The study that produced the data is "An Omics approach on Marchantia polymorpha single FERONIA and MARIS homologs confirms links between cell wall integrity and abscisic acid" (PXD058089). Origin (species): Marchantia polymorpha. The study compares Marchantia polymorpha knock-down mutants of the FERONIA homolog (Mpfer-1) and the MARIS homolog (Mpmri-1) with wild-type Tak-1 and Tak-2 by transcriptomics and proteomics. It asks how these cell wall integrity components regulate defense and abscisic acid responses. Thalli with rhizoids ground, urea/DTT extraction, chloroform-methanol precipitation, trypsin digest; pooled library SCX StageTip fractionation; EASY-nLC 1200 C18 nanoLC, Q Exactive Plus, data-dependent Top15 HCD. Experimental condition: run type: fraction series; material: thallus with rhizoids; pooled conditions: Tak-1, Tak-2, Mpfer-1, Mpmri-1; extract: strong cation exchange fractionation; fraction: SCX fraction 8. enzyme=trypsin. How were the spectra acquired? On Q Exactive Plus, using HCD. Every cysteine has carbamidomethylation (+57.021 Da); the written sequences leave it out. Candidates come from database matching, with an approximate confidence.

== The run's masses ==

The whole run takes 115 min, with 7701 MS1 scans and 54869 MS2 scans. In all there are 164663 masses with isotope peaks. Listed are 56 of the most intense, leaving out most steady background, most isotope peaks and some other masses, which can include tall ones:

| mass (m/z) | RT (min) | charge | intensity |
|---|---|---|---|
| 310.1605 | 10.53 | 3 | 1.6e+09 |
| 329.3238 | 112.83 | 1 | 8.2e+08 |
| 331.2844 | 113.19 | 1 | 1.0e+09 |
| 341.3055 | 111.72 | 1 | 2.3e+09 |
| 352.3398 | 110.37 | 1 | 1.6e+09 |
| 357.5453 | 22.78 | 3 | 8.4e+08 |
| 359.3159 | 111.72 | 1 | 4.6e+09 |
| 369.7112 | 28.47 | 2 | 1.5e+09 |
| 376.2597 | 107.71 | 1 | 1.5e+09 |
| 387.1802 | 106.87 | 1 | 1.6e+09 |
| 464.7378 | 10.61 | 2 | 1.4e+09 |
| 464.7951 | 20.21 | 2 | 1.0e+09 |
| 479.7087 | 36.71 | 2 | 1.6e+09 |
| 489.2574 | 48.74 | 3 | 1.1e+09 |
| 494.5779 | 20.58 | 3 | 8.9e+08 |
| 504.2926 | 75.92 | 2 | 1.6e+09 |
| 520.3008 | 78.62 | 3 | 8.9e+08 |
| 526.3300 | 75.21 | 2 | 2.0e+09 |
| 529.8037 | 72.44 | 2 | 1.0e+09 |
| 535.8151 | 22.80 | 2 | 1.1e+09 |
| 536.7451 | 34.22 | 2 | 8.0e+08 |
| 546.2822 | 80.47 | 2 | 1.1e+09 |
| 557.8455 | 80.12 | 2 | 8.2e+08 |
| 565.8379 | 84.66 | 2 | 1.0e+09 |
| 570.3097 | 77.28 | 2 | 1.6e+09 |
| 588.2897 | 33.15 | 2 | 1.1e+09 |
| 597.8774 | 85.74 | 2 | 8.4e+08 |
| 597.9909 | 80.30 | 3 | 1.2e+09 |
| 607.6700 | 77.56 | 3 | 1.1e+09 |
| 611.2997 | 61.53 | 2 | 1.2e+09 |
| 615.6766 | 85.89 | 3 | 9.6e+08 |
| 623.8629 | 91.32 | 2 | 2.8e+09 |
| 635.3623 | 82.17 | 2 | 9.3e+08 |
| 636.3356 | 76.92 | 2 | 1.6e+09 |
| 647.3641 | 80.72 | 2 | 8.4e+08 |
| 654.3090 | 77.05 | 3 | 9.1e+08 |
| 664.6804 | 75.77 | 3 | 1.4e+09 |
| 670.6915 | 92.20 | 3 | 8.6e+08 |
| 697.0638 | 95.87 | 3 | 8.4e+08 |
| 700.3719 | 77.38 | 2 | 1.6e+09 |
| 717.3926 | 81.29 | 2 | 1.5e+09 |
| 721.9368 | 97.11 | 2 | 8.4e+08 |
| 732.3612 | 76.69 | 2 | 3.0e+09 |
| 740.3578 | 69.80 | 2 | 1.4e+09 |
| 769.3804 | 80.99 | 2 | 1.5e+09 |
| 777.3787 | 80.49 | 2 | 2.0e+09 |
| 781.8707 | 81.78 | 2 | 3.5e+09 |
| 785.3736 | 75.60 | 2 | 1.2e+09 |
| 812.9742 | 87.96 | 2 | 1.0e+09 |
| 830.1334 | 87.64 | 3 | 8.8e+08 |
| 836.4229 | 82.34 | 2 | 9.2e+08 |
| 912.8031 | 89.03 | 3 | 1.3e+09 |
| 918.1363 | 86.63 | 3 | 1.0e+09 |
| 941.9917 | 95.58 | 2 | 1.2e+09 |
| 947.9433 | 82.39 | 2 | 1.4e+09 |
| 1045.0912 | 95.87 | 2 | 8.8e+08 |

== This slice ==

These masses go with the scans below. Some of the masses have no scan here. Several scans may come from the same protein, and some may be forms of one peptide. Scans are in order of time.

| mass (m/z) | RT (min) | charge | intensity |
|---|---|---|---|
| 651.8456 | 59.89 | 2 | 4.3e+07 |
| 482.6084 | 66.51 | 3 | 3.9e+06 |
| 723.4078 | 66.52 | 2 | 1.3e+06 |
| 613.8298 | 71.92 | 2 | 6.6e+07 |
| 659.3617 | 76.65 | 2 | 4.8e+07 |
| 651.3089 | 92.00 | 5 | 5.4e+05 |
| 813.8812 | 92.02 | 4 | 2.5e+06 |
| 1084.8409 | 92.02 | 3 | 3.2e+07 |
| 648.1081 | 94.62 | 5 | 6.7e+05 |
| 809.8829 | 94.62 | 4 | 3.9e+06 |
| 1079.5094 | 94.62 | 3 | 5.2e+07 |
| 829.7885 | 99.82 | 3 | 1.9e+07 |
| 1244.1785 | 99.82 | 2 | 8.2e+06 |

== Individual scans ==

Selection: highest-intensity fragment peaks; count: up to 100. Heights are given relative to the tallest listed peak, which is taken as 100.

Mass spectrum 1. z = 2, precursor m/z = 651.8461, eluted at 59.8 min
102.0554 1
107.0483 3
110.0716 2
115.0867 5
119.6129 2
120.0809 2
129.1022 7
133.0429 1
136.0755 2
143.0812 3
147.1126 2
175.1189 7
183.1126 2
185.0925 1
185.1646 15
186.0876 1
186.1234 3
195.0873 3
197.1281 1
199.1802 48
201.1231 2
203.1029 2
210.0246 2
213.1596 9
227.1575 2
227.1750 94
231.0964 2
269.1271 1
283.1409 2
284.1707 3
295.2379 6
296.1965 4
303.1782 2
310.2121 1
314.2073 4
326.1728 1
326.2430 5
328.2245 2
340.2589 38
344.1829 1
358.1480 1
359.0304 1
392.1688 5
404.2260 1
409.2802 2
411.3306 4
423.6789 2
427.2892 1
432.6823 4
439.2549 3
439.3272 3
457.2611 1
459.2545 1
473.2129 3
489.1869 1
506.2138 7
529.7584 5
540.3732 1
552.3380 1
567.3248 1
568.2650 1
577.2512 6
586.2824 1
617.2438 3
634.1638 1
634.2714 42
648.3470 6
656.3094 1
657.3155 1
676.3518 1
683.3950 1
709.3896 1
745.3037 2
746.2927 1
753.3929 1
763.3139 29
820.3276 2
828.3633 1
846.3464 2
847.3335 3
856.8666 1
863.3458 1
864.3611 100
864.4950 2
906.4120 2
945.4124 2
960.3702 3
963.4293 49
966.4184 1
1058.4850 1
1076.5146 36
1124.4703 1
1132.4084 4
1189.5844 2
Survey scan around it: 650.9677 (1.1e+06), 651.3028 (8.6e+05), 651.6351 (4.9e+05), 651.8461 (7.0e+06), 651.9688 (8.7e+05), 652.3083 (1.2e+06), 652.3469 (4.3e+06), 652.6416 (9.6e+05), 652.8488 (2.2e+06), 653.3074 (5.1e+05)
Best hit: LLLVTEGANGCR
How sure: high, 99%
Source protein: fructokinase (AXG93_285s1090, A0A176VSY5)
Matched peaks: 864.3611 y8; 227.1750 b2; 963.4293 y9; 199.1802 a2; 634.2714 y6; 340.2589 b3; 1076.5146 y10; 763.3139 y7; 185.1646 internal LV-CO; 213.1596 internal LV; 175.1189 y1; 506.2138 y4; 577.2512 y5; 326.2430 internal LLV; 392.1688 y3; 529.7584 y10-H2O++; 432.6823 y8++; 314.2073 internal LVT; 411.3306 a4; 296.1965 internal LVT-H2O; 617.2438 y6-NH3; 439.3272 b4; 847.3335 y8-NH3; 473.2129 y9-H2O++; 201.1231 internal VT; 231.0964 internal TE; 945.4124 y9-H2O; 745.3037 y7-H2O; 423.6789 y8-H2O++; 203.1029 internal TE-CO; 846.3464 y8-H2O; 183.1126 internal VT-H2O; 540.3732 b5; 427.2892 internal LLVT; 489.1869 y4-NH3; 133.0429 immonium C(cam); 186.0876 internal AN; 102.0554 immonium E; 746.2927 y7-NH3

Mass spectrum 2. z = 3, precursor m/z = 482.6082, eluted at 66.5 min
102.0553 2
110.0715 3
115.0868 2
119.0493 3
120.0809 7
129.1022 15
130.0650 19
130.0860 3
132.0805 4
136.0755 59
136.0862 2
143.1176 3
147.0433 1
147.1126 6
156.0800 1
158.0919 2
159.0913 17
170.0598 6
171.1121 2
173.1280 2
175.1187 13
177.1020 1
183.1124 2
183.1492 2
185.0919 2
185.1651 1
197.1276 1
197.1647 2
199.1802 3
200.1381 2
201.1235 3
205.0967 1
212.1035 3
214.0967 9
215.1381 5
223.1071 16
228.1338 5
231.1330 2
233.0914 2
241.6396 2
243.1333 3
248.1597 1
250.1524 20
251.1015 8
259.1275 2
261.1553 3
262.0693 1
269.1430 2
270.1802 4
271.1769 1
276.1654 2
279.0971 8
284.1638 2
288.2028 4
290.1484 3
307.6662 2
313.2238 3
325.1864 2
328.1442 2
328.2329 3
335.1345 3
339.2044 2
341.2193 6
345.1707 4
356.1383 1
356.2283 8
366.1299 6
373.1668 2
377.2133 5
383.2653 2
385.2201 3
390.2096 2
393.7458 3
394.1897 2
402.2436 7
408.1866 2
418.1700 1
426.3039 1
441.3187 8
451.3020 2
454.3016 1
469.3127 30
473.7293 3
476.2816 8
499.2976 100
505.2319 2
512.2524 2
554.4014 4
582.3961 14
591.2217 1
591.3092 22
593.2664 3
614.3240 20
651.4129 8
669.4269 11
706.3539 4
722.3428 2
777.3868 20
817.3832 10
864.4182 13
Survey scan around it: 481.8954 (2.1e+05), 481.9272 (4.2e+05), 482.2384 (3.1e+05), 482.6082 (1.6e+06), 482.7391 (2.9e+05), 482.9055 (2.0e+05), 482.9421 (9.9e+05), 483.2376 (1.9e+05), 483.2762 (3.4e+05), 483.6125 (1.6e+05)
Best hit: KAGVLLSYDPNLR
How sure: high, 99%
Source protein: fructokinase (AXG93_285s1090, A0A176VSY5)
Matched peaks: 499.2976 y4; 136.0755 immonium Y; 469.3127 b5; 250.1524 y4++; 777.3868 y6; 614.3240 y5; 223.1071 internal SY-CO; 582.3961 b6; 175.1187 y1; 864.4182 y7; 669.4269 b7; 251.1015 internal SY; 441.3187 a5; 279.0971 internal YD; 356.2283 b4; 651.4129 b7-H2O; 120.0809 b3-H2O++; 402.2436 y3; 366.1299 internal SYD; 341.2193 internal AGVL; 228.1338 internal NL; 554.4014 a6; 288.2028 y2; 270.1802 internal GVL; 201.1235 internal LS; 212.1035 internal PN; 328.2329 a4; 385.2201 y3-NH3; 307.6662 y5++; 173.1280 internal LS-CO; 183.1124 b2-NH3; 451.3020 b5-H2O; 325.1864 internal PNL; 241.6396 y4-NH3++; 200.1381 b2; 158.0919 y1-NH3; 383.2653 internal GVLL; 233.0914 internal SY-H2O; 339.2044 b4-NH3; 271.1769 y2-NH3

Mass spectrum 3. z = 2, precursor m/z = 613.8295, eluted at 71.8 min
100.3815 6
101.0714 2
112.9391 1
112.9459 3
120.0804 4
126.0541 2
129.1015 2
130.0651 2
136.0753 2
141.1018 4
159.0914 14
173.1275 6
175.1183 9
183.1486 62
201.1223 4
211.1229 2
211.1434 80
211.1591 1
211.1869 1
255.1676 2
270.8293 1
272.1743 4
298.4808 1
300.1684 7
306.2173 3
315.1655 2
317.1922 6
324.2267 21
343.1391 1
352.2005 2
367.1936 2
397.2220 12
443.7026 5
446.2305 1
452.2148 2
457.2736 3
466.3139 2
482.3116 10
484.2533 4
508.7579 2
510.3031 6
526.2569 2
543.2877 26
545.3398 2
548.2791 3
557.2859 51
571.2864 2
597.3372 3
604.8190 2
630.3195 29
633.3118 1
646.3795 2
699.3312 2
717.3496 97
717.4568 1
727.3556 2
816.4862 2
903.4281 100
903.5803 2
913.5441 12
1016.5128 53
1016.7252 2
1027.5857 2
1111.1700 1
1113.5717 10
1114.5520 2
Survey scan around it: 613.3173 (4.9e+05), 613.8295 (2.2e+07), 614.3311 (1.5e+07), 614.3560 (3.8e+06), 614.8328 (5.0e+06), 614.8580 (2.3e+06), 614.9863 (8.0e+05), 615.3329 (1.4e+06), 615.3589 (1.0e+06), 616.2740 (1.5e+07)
Best hit: LPLWSSPEAAR
How sure: high, 99%
Source protein: fructokinase (AXG93_285s1090, A0A176VSY5)
Matched peaks: 903.4281 y8; 717.3496 y7; 211.1434 b2; 183.1486 a2; 1016.5128 y9; 557.2859 y10++; 630.3195 y6; 543.2877 y5; 324.2267 b3; 159.0914 immonium W; 397.2220 internal PLW; 1113.5717 y10; 482.3116 a4; 175.1183 y1; 300.1684 y3-NH3; 510.3031 b4; 317.1922 y3; 443.7026 y8-NH3++; 484.2533 internal PLWS; 548.2791 y10-H2O++; 306.2173 b3-H2O; 597.3372 b5; 604.8190 precursor-H2O++; 452.2148 y8++; 526.2569 y5-NH3; 571.2864 internal PLWSS; 508.7579 y9++; 446.2305 y4

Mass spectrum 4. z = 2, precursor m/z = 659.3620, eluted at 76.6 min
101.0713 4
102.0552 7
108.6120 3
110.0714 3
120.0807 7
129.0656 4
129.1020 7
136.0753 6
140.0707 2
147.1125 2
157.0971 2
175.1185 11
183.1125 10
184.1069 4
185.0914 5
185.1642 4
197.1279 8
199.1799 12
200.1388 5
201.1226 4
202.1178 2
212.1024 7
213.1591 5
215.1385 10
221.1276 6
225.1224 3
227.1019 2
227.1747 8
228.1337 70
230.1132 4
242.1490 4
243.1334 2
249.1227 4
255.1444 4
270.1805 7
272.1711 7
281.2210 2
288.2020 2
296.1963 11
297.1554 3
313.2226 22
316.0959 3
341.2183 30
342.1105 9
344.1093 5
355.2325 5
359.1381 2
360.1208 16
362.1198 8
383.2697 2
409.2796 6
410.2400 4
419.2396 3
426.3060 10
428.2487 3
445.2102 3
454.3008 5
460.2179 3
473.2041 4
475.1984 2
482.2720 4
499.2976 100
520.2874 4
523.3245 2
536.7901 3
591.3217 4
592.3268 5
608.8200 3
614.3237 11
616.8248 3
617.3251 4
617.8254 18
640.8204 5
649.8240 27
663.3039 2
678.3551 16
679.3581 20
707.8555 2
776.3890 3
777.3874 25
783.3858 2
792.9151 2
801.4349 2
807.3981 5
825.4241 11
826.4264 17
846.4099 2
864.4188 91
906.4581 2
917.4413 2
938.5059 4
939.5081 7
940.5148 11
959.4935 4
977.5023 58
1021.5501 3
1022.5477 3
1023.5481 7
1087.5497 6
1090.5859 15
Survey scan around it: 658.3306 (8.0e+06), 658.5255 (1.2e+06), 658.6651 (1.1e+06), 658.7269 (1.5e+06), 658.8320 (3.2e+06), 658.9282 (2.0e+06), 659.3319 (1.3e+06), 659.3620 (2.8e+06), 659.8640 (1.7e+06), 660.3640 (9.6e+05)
Against scan 2, this peptide measures about 128.09 Da lighter. The peaks in common include scan 2's y1, y2, y4, y5, y6 and y7. Shifted by that mass: scan 2's b4 to 228.1337 (b3 here), b5 to 341.2183 (b4 here), b6 to 454.3008 (b5 here).
Best hit: AGVLLSYDPNLR
How sure: high, 99%
Source protein: fructokinase (AXG93_285s1090, A0A176VSY5)
Matched peaks: 499.2976 y4; 864.4188 y7; 228.1337 b3; 977.5023 y8; 341.2183 b4; 777.3874 y6; 313.2226 a4; 1090.5859 y9; 199.1799 internal LL-CO; 175.1185 y1; 614.3237 y5; 426.3060 a5; 183.1125 internal LS-H2O; 227.1747 internal LL; 212.1024 internal PN; 270.1805 internal GVL; 129.1020 internal GV-CO; 136.0753 immonium Y; 454.3008 b5; 200.1388 a3; 213.1591 internal VL; 482.2720 y4-NH3; 185.1642 internal VL-CO; 184.1069 internal PN-CO; 201.1226 internal LS; 129.0656 b2; 101.0713 a2; 959.4935 y8-H2O; 536.7901 y9-H2O++; 288.2020 y2; 846.4099 y7-H2O; 523.3245 b6-H2O; 157.0971 internal GV

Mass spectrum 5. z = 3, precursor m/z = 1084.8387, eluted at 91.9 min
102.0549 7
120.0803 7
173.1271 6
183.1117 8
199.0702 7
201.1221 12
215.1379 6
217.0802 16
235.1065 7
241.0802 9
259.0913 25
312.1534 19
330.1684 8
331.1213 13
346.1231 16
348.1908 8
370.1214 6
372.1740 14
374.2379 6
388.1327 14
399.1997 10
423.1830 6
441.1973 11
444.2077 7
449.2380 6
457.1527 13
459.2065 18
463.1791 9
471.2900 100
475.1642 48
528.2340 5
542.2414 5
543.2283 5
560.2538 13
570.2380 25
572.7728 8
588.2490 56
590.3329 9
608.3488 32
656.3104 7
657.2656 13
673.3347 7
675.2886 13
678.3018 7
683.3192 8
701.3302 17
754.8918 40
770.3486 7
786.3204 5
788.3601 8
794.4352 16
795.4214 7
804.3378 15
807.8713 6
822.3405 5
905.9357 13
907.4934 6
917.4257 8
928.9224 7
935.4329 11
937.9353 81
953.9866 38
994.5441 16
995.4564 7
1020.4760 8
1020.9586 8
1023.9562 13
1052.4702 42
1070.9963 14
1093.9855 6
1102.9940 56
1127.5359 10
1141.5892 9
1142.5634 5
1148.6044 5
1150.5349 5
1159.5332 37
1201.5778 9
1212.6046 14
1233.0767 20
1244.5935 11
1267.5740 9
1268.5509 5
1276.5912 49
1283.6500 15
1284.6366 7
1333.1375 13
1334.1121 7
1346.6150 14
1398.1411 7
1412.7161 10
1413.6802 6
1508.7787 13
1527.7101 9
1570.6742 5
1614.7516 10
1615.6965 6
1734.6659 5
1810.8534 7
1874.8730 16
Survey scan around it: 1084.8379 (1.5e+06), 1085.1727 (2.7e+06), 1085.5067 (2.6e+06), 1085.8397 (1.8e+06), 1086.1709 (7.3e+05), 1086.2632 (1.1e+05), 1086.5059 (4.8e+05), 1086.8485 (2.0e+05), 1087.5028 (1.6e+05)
Best hit: ISEEEISFLTGGDPYSDEAAM[Oxidation]SLWHPNLK
How sure: high, 99%
Source protein: fructokinase (AXG93_285s1090, A0A176VSY5)
Matched peaks: 471.2900 y4; 937.9353 y16++; 1102.9940 y20++; 588.2490 b5; 1276.5912 y23++; 475.1642 internal SEEE; 1052.4702 y19++; 1159.5332 y21++; 608.3488 y5; 570.2380 b5-H2O; 259.0913 internal EE; 1233.0767 y22++; 312.1534 b3-H2O; 459.2065 b4; 701.3302 b6; 217.0802 internal SE; 346.1231 internal SEE; 794.4352 y6; 1874.8730 y16; 994.5441 y8; 1283.6500 y11; 372.1740 internal EEI; 1212.6046 y10; 1070.9963 y20-CH4SO++; 388.1327 internal EEE; 331.1213 internal TGGD; 905.9357 y16-CH4SO++; 560.2538 a5; 1023.9562 y18++; 1333.1375 y24++; 201.1221 b2; 935.4329 b8; 441.1973 b4-H2O; 1244.5935 y23-CH4SO++; 1412.7161 y12; 1614.7516 y14; 1127.5359 y21-CH4SO++; 463.1791 internal DPYS; 1527.7101 y13; 241.0802 internal EE-H2O; 1141.5892 y9; 1267.5740 y23-H2O++; 348.1908 internal ISF; 917.4257 b8-H2O; 1020.4760 y19-CH4SO++; 683.3192 b6-H2O; 788.3601 b7; 330.1684 b3; 183.1117 b2-H2O; 770.3486 b7-H2O; 120.0803 immonium F; 199.0702 internal SE-H2O; 995.4564 y17++; 102.0549 immonium E; 673.3347 a6; 235.1065 internal SF; 928.9224 y16-H2O++; 370.1214 internal EEE-H2O; 1093.9855 y20-H2O++; 449.2380 internal SFLT; 807.8713 y14++; 374.2379 y3; 215.1379 internal LT; 173.1271 a2; 1150.5349 y21-H2O++

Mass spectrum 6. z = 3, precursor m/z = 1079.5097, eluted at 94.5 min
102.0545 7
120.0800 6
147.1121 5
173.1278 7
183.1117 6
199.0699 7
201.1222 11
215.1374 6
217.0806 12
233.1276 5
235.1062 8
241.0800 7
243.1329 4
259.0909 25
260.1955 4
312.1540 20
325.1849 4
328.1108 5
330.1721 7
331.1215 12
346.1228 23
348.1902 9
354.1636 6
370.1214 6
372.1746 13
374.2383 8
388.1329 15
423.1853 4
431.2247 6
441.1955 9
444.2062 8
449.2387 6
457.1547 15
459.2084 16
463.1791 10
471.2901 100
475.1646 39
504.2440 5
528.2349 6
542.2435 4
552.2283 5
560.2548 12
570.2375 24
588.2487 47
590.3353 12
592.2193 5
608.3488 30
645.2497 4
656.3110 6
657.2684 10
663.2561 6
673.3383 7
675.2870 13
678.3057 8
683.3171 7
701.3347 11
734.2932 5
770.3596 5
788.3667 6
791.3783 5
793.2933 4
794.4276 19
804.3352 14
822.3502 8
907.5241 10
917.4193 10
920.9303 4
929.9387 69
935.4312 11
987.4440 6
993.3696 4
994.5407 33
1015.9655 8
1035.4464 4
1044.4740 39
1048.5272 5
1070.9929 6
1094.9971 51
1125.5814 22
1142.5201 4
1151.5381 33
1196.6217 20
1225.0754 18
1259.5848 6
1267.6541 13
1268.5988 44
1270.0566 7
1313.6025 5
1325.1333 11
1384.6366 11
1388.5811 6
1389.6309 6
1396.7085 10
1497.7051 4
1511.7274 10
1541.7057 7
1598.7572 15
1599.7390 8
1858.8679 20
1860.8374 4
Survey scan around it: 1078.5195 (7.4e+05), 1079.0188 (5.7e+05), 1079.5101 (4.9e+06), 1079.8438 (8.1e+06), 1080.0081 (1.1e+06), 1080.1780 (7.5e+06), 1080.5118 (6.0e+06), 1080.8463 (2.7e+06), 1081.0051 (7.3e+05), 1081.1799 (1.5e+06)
Compared with scan 5, this peptide measures about 15.99 Da lighter. The peaks in common include that scan's b6, b7, b8, y3, y4, y5, y6 and y8. Shifted by that mass: scan 5's y9 to 1125.5814, y10 to 1196.6217, y11 to 1267.6541, y12 to 1396.7085, y13 to 1511.7274.
Best hit: ISEEEISFLTGGDPYSDEAAMSLWHPNLK
How sure: high, 99%
Source protein: fructokinase (AXG93_285s1090, A0A176VSY5)
Matched peaks: 471.2901 y4; 929.9387 y16++; 1094.9971 y20++; 588.2487 b5; 1268.5988 y23++; 475.1646 internal SEEE; 1044.4740 y19++; 1151.5381 y21++; 994.5407 y8; 608.3488 y5; 259.0909 internal EE; 570.2375 b5-H2O; 346.1228 internal SEE; 1125.5814 y9; 1858.8679 y16; 1196.6217 y10; 312.1540 b3-H2O; 794.4276 y6; 1225.0754 y22++; 459.2084 b4; 1598.7572 y14; 388.1329 internal EEE; 1267.6541 y11; 372.1746 internal EEI; 217.0806 internal SE; 560.2548 a5; 331.1215 internal TGGD; 1325.1333 y24++; 701.3347 b6; 201.1222 b2; 935.4312 b8; 463.1791 internal DPYS; 1511.7274 y13; 1396.7085 y12; 917.4193 b8-H2O; 348.1902 internal ISF; 441.1955 b4-H2O; 235.1062 internal SF; 374.2383 y3; 1015.9655 y18++; 683.3171 b6-H2O; 241.0800 internal EE-H2O; 102.0545 immonium E; 173.1278 a2; 199.0699 internal SE-H2O; 673.3383 a6; 449.2387 internal SFLT; 120.0800 immonium F; 370.1214 internal EEE-H2O; 215.1374 internal LT; 354.1636 internal EEI-H2O; 1259.5848 y23-H2O++; 788.3667 b7; 987.4440 y17++; 183.1117 b2-H2O; 663.2561 internal PYSDEA; 328.1108 internal SEE-H2O; 147.1121 y1; 1048.5272 b9; 592.2193 internal PYSDE; 770.3596 b7-H2O; 791.3783 y14-NH3++; 243.1329 internal EI; 325.1849 internal PNL; 920.9303 y16-H2O++; 260.1955 y2

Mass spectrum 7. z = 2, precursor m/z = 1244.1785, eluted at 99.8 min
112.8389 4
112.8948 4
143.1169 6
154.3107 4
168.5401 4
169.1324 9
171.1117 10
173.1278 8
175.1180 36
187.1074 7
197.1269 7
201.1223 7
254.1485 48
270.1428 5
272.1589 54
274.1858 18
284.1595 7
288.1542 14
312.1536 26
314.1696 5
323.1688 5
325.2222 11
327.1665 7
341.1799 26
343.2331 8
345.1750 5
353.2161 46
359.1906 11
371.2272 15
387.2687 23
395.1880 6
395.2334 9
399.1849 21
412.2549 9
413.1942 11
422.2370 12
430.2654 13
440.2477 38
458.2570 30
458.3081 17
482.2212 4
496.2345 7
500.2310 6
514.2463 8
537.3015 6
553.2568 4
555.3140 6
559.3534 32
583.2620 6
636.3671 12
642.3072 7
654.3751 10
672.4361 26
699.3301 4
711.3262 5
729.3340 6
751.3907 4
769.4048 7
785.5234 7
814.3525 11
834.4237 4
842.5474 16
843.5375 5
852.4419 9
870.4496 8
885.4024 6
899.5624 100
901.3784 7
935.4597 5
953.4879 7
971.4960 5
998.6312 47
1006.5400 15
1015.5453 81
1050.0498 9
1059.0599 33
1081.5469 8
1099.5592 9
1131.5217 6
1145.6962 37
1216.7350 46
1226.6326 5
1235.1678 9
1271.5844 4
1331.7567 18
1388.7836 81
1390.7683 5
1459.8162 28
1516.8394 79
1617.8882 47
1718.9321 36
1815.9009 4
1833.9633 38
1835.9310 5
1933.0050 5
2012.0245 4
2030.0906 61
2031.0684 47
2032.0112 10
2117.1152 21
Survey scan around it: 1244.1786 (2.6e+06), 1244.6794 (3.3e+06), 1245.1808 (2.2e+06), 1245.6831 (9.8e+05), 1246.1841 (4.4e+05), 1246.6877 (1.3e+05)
Best hit: GLTVSPVDTTGAGDAFVGGLLTALVR
How sure: high, 99%
Source protein: fructokinase (AXG93_285s1090, A0A176VSY5)
Matched peaks: 899.5624 y9; 1015.5453 y21++; 1388.7836 y14; 1516.8394 y16; 2030.0906 y21; 272.1589 b3; 254.1485 b3-H2O; 1617.8882 y17; 998.6312 y10; 1216.7350 y12; 353.2161 b4-H2O; 440.2477 b5-H2O; 1833.9633 y19; 1145.6962 y11; 1718.9321 y18; 175.1180 y1; 1059.0599 y22++; 559.3534 y5; 458.2570 b5; 1459.8162 y15; 312.1536 internal PVD; 672.4361 y6; 387.2687 y3; 399.1849 internal SPVD; 2117.1152 y22; 1331.7567 y13; 274.1858 y2; 458.3081 y4; 842.5474 y8; 1006.5400 y21-H2O++; 371.2272 b4; 288.1542 internal TVS; 430.2654 a5; 636.3671 b7-H2O; 654.3751 b7; 171.1117 b2; 1235.1678 precursor-H2O++; 1099.5592 b12; 1050.0498 y22-H2O++; 169.1324 internal PV-CO; 852.4419 b9-H2O; 343.2331 a4; 173.1278 internal TV-CO; 1081.5469 b12-H2O; 514.2463 internal PVDTT; 870.4496 b9; 187.1074 internal VS; 197.1269 internal PV; 284.1595 internal VSP; 953.4879 b10-H2O; 785.5234 y7; 769.4048 b8; 201.1223 internal TV; 555.3140 b6; 537.3015 b6-H2O; 143.1169 a2; 971.4960 b10; 270.1428 internal TVS-H2O; 1815.9009 b20; 2012.0245 b22-H2O; 751.3907 b8-H2O

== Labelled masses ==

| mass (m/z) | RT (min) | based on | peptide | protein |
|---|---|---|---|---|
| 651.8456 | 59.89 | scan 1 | LLLVTEGANGCR | fructokinase (A0A176VSY5) |
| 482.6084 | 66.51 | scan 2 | KAGVLLSYDPNLR | fructokinase (A0A176VSY5) |
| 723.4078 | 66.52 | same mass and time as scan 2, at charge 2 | KAGVLLSYDPNLR | fructokinase (A0A176VSY5) |
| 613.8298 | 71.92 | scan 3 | LPLWSSPEAAR | fructokinase (A0A176VSY5) |
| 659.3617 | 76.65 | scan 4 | AGVLLSYDPNLR | fructokinase (A0A176VSY5) |
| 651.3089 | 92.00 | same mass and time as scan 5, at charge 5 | ISEEEISFLTGGDPYSDEAAM[Oxidation]SLWHPNLK | fructokinase (A0A176VSY5) |
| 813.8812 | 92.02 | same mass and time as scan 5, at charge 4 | ISEEEISFLTGGDPYSDEAAM[Oxidation]SLWHPNLK | fructokinase (A0A176VSY5) |
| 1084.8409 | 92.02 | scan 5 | ISEEEISFLTGGDPYSDEAAM[Oxidation]SLWHPNLK | fructokinase (A0A176VSY5) |
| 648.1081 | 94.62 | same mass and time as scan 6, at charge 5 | ISEEEISFLTGGDPYSDEAAMSLWHPNLK | fructokinase (A0A176VSY5) |
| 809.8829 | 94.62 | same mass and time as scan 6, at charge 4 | ISEEEISFLTGGDPYSDEAAMSLWHPNLK | fructokinase (A0A176VSY5) |
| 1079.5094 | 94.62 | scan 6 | ISEEEISFLTGGDPYSDEAAMSLWHPNLK | fructokinase (A0A176VSY5) |
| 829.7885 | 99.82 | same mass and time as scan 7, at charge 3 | GLTVSPVDTTGAGDAFVGGLLTALVR | fructokinase (A0A176VSY5) |
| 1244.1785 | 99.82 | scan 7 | GLTVSPVDTTGAGDAFVGGLLTALVR | fructokinase (A0A176VSY5) |

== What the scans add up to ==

- Scans 1, 2, 3, 4, 5, 6 and 7: 6 peptides of fructokinase (AXG93_285s1090, A0A176VSY5). These scans cover residues 362-385, 400-440 and 452-477 of its 527 residues.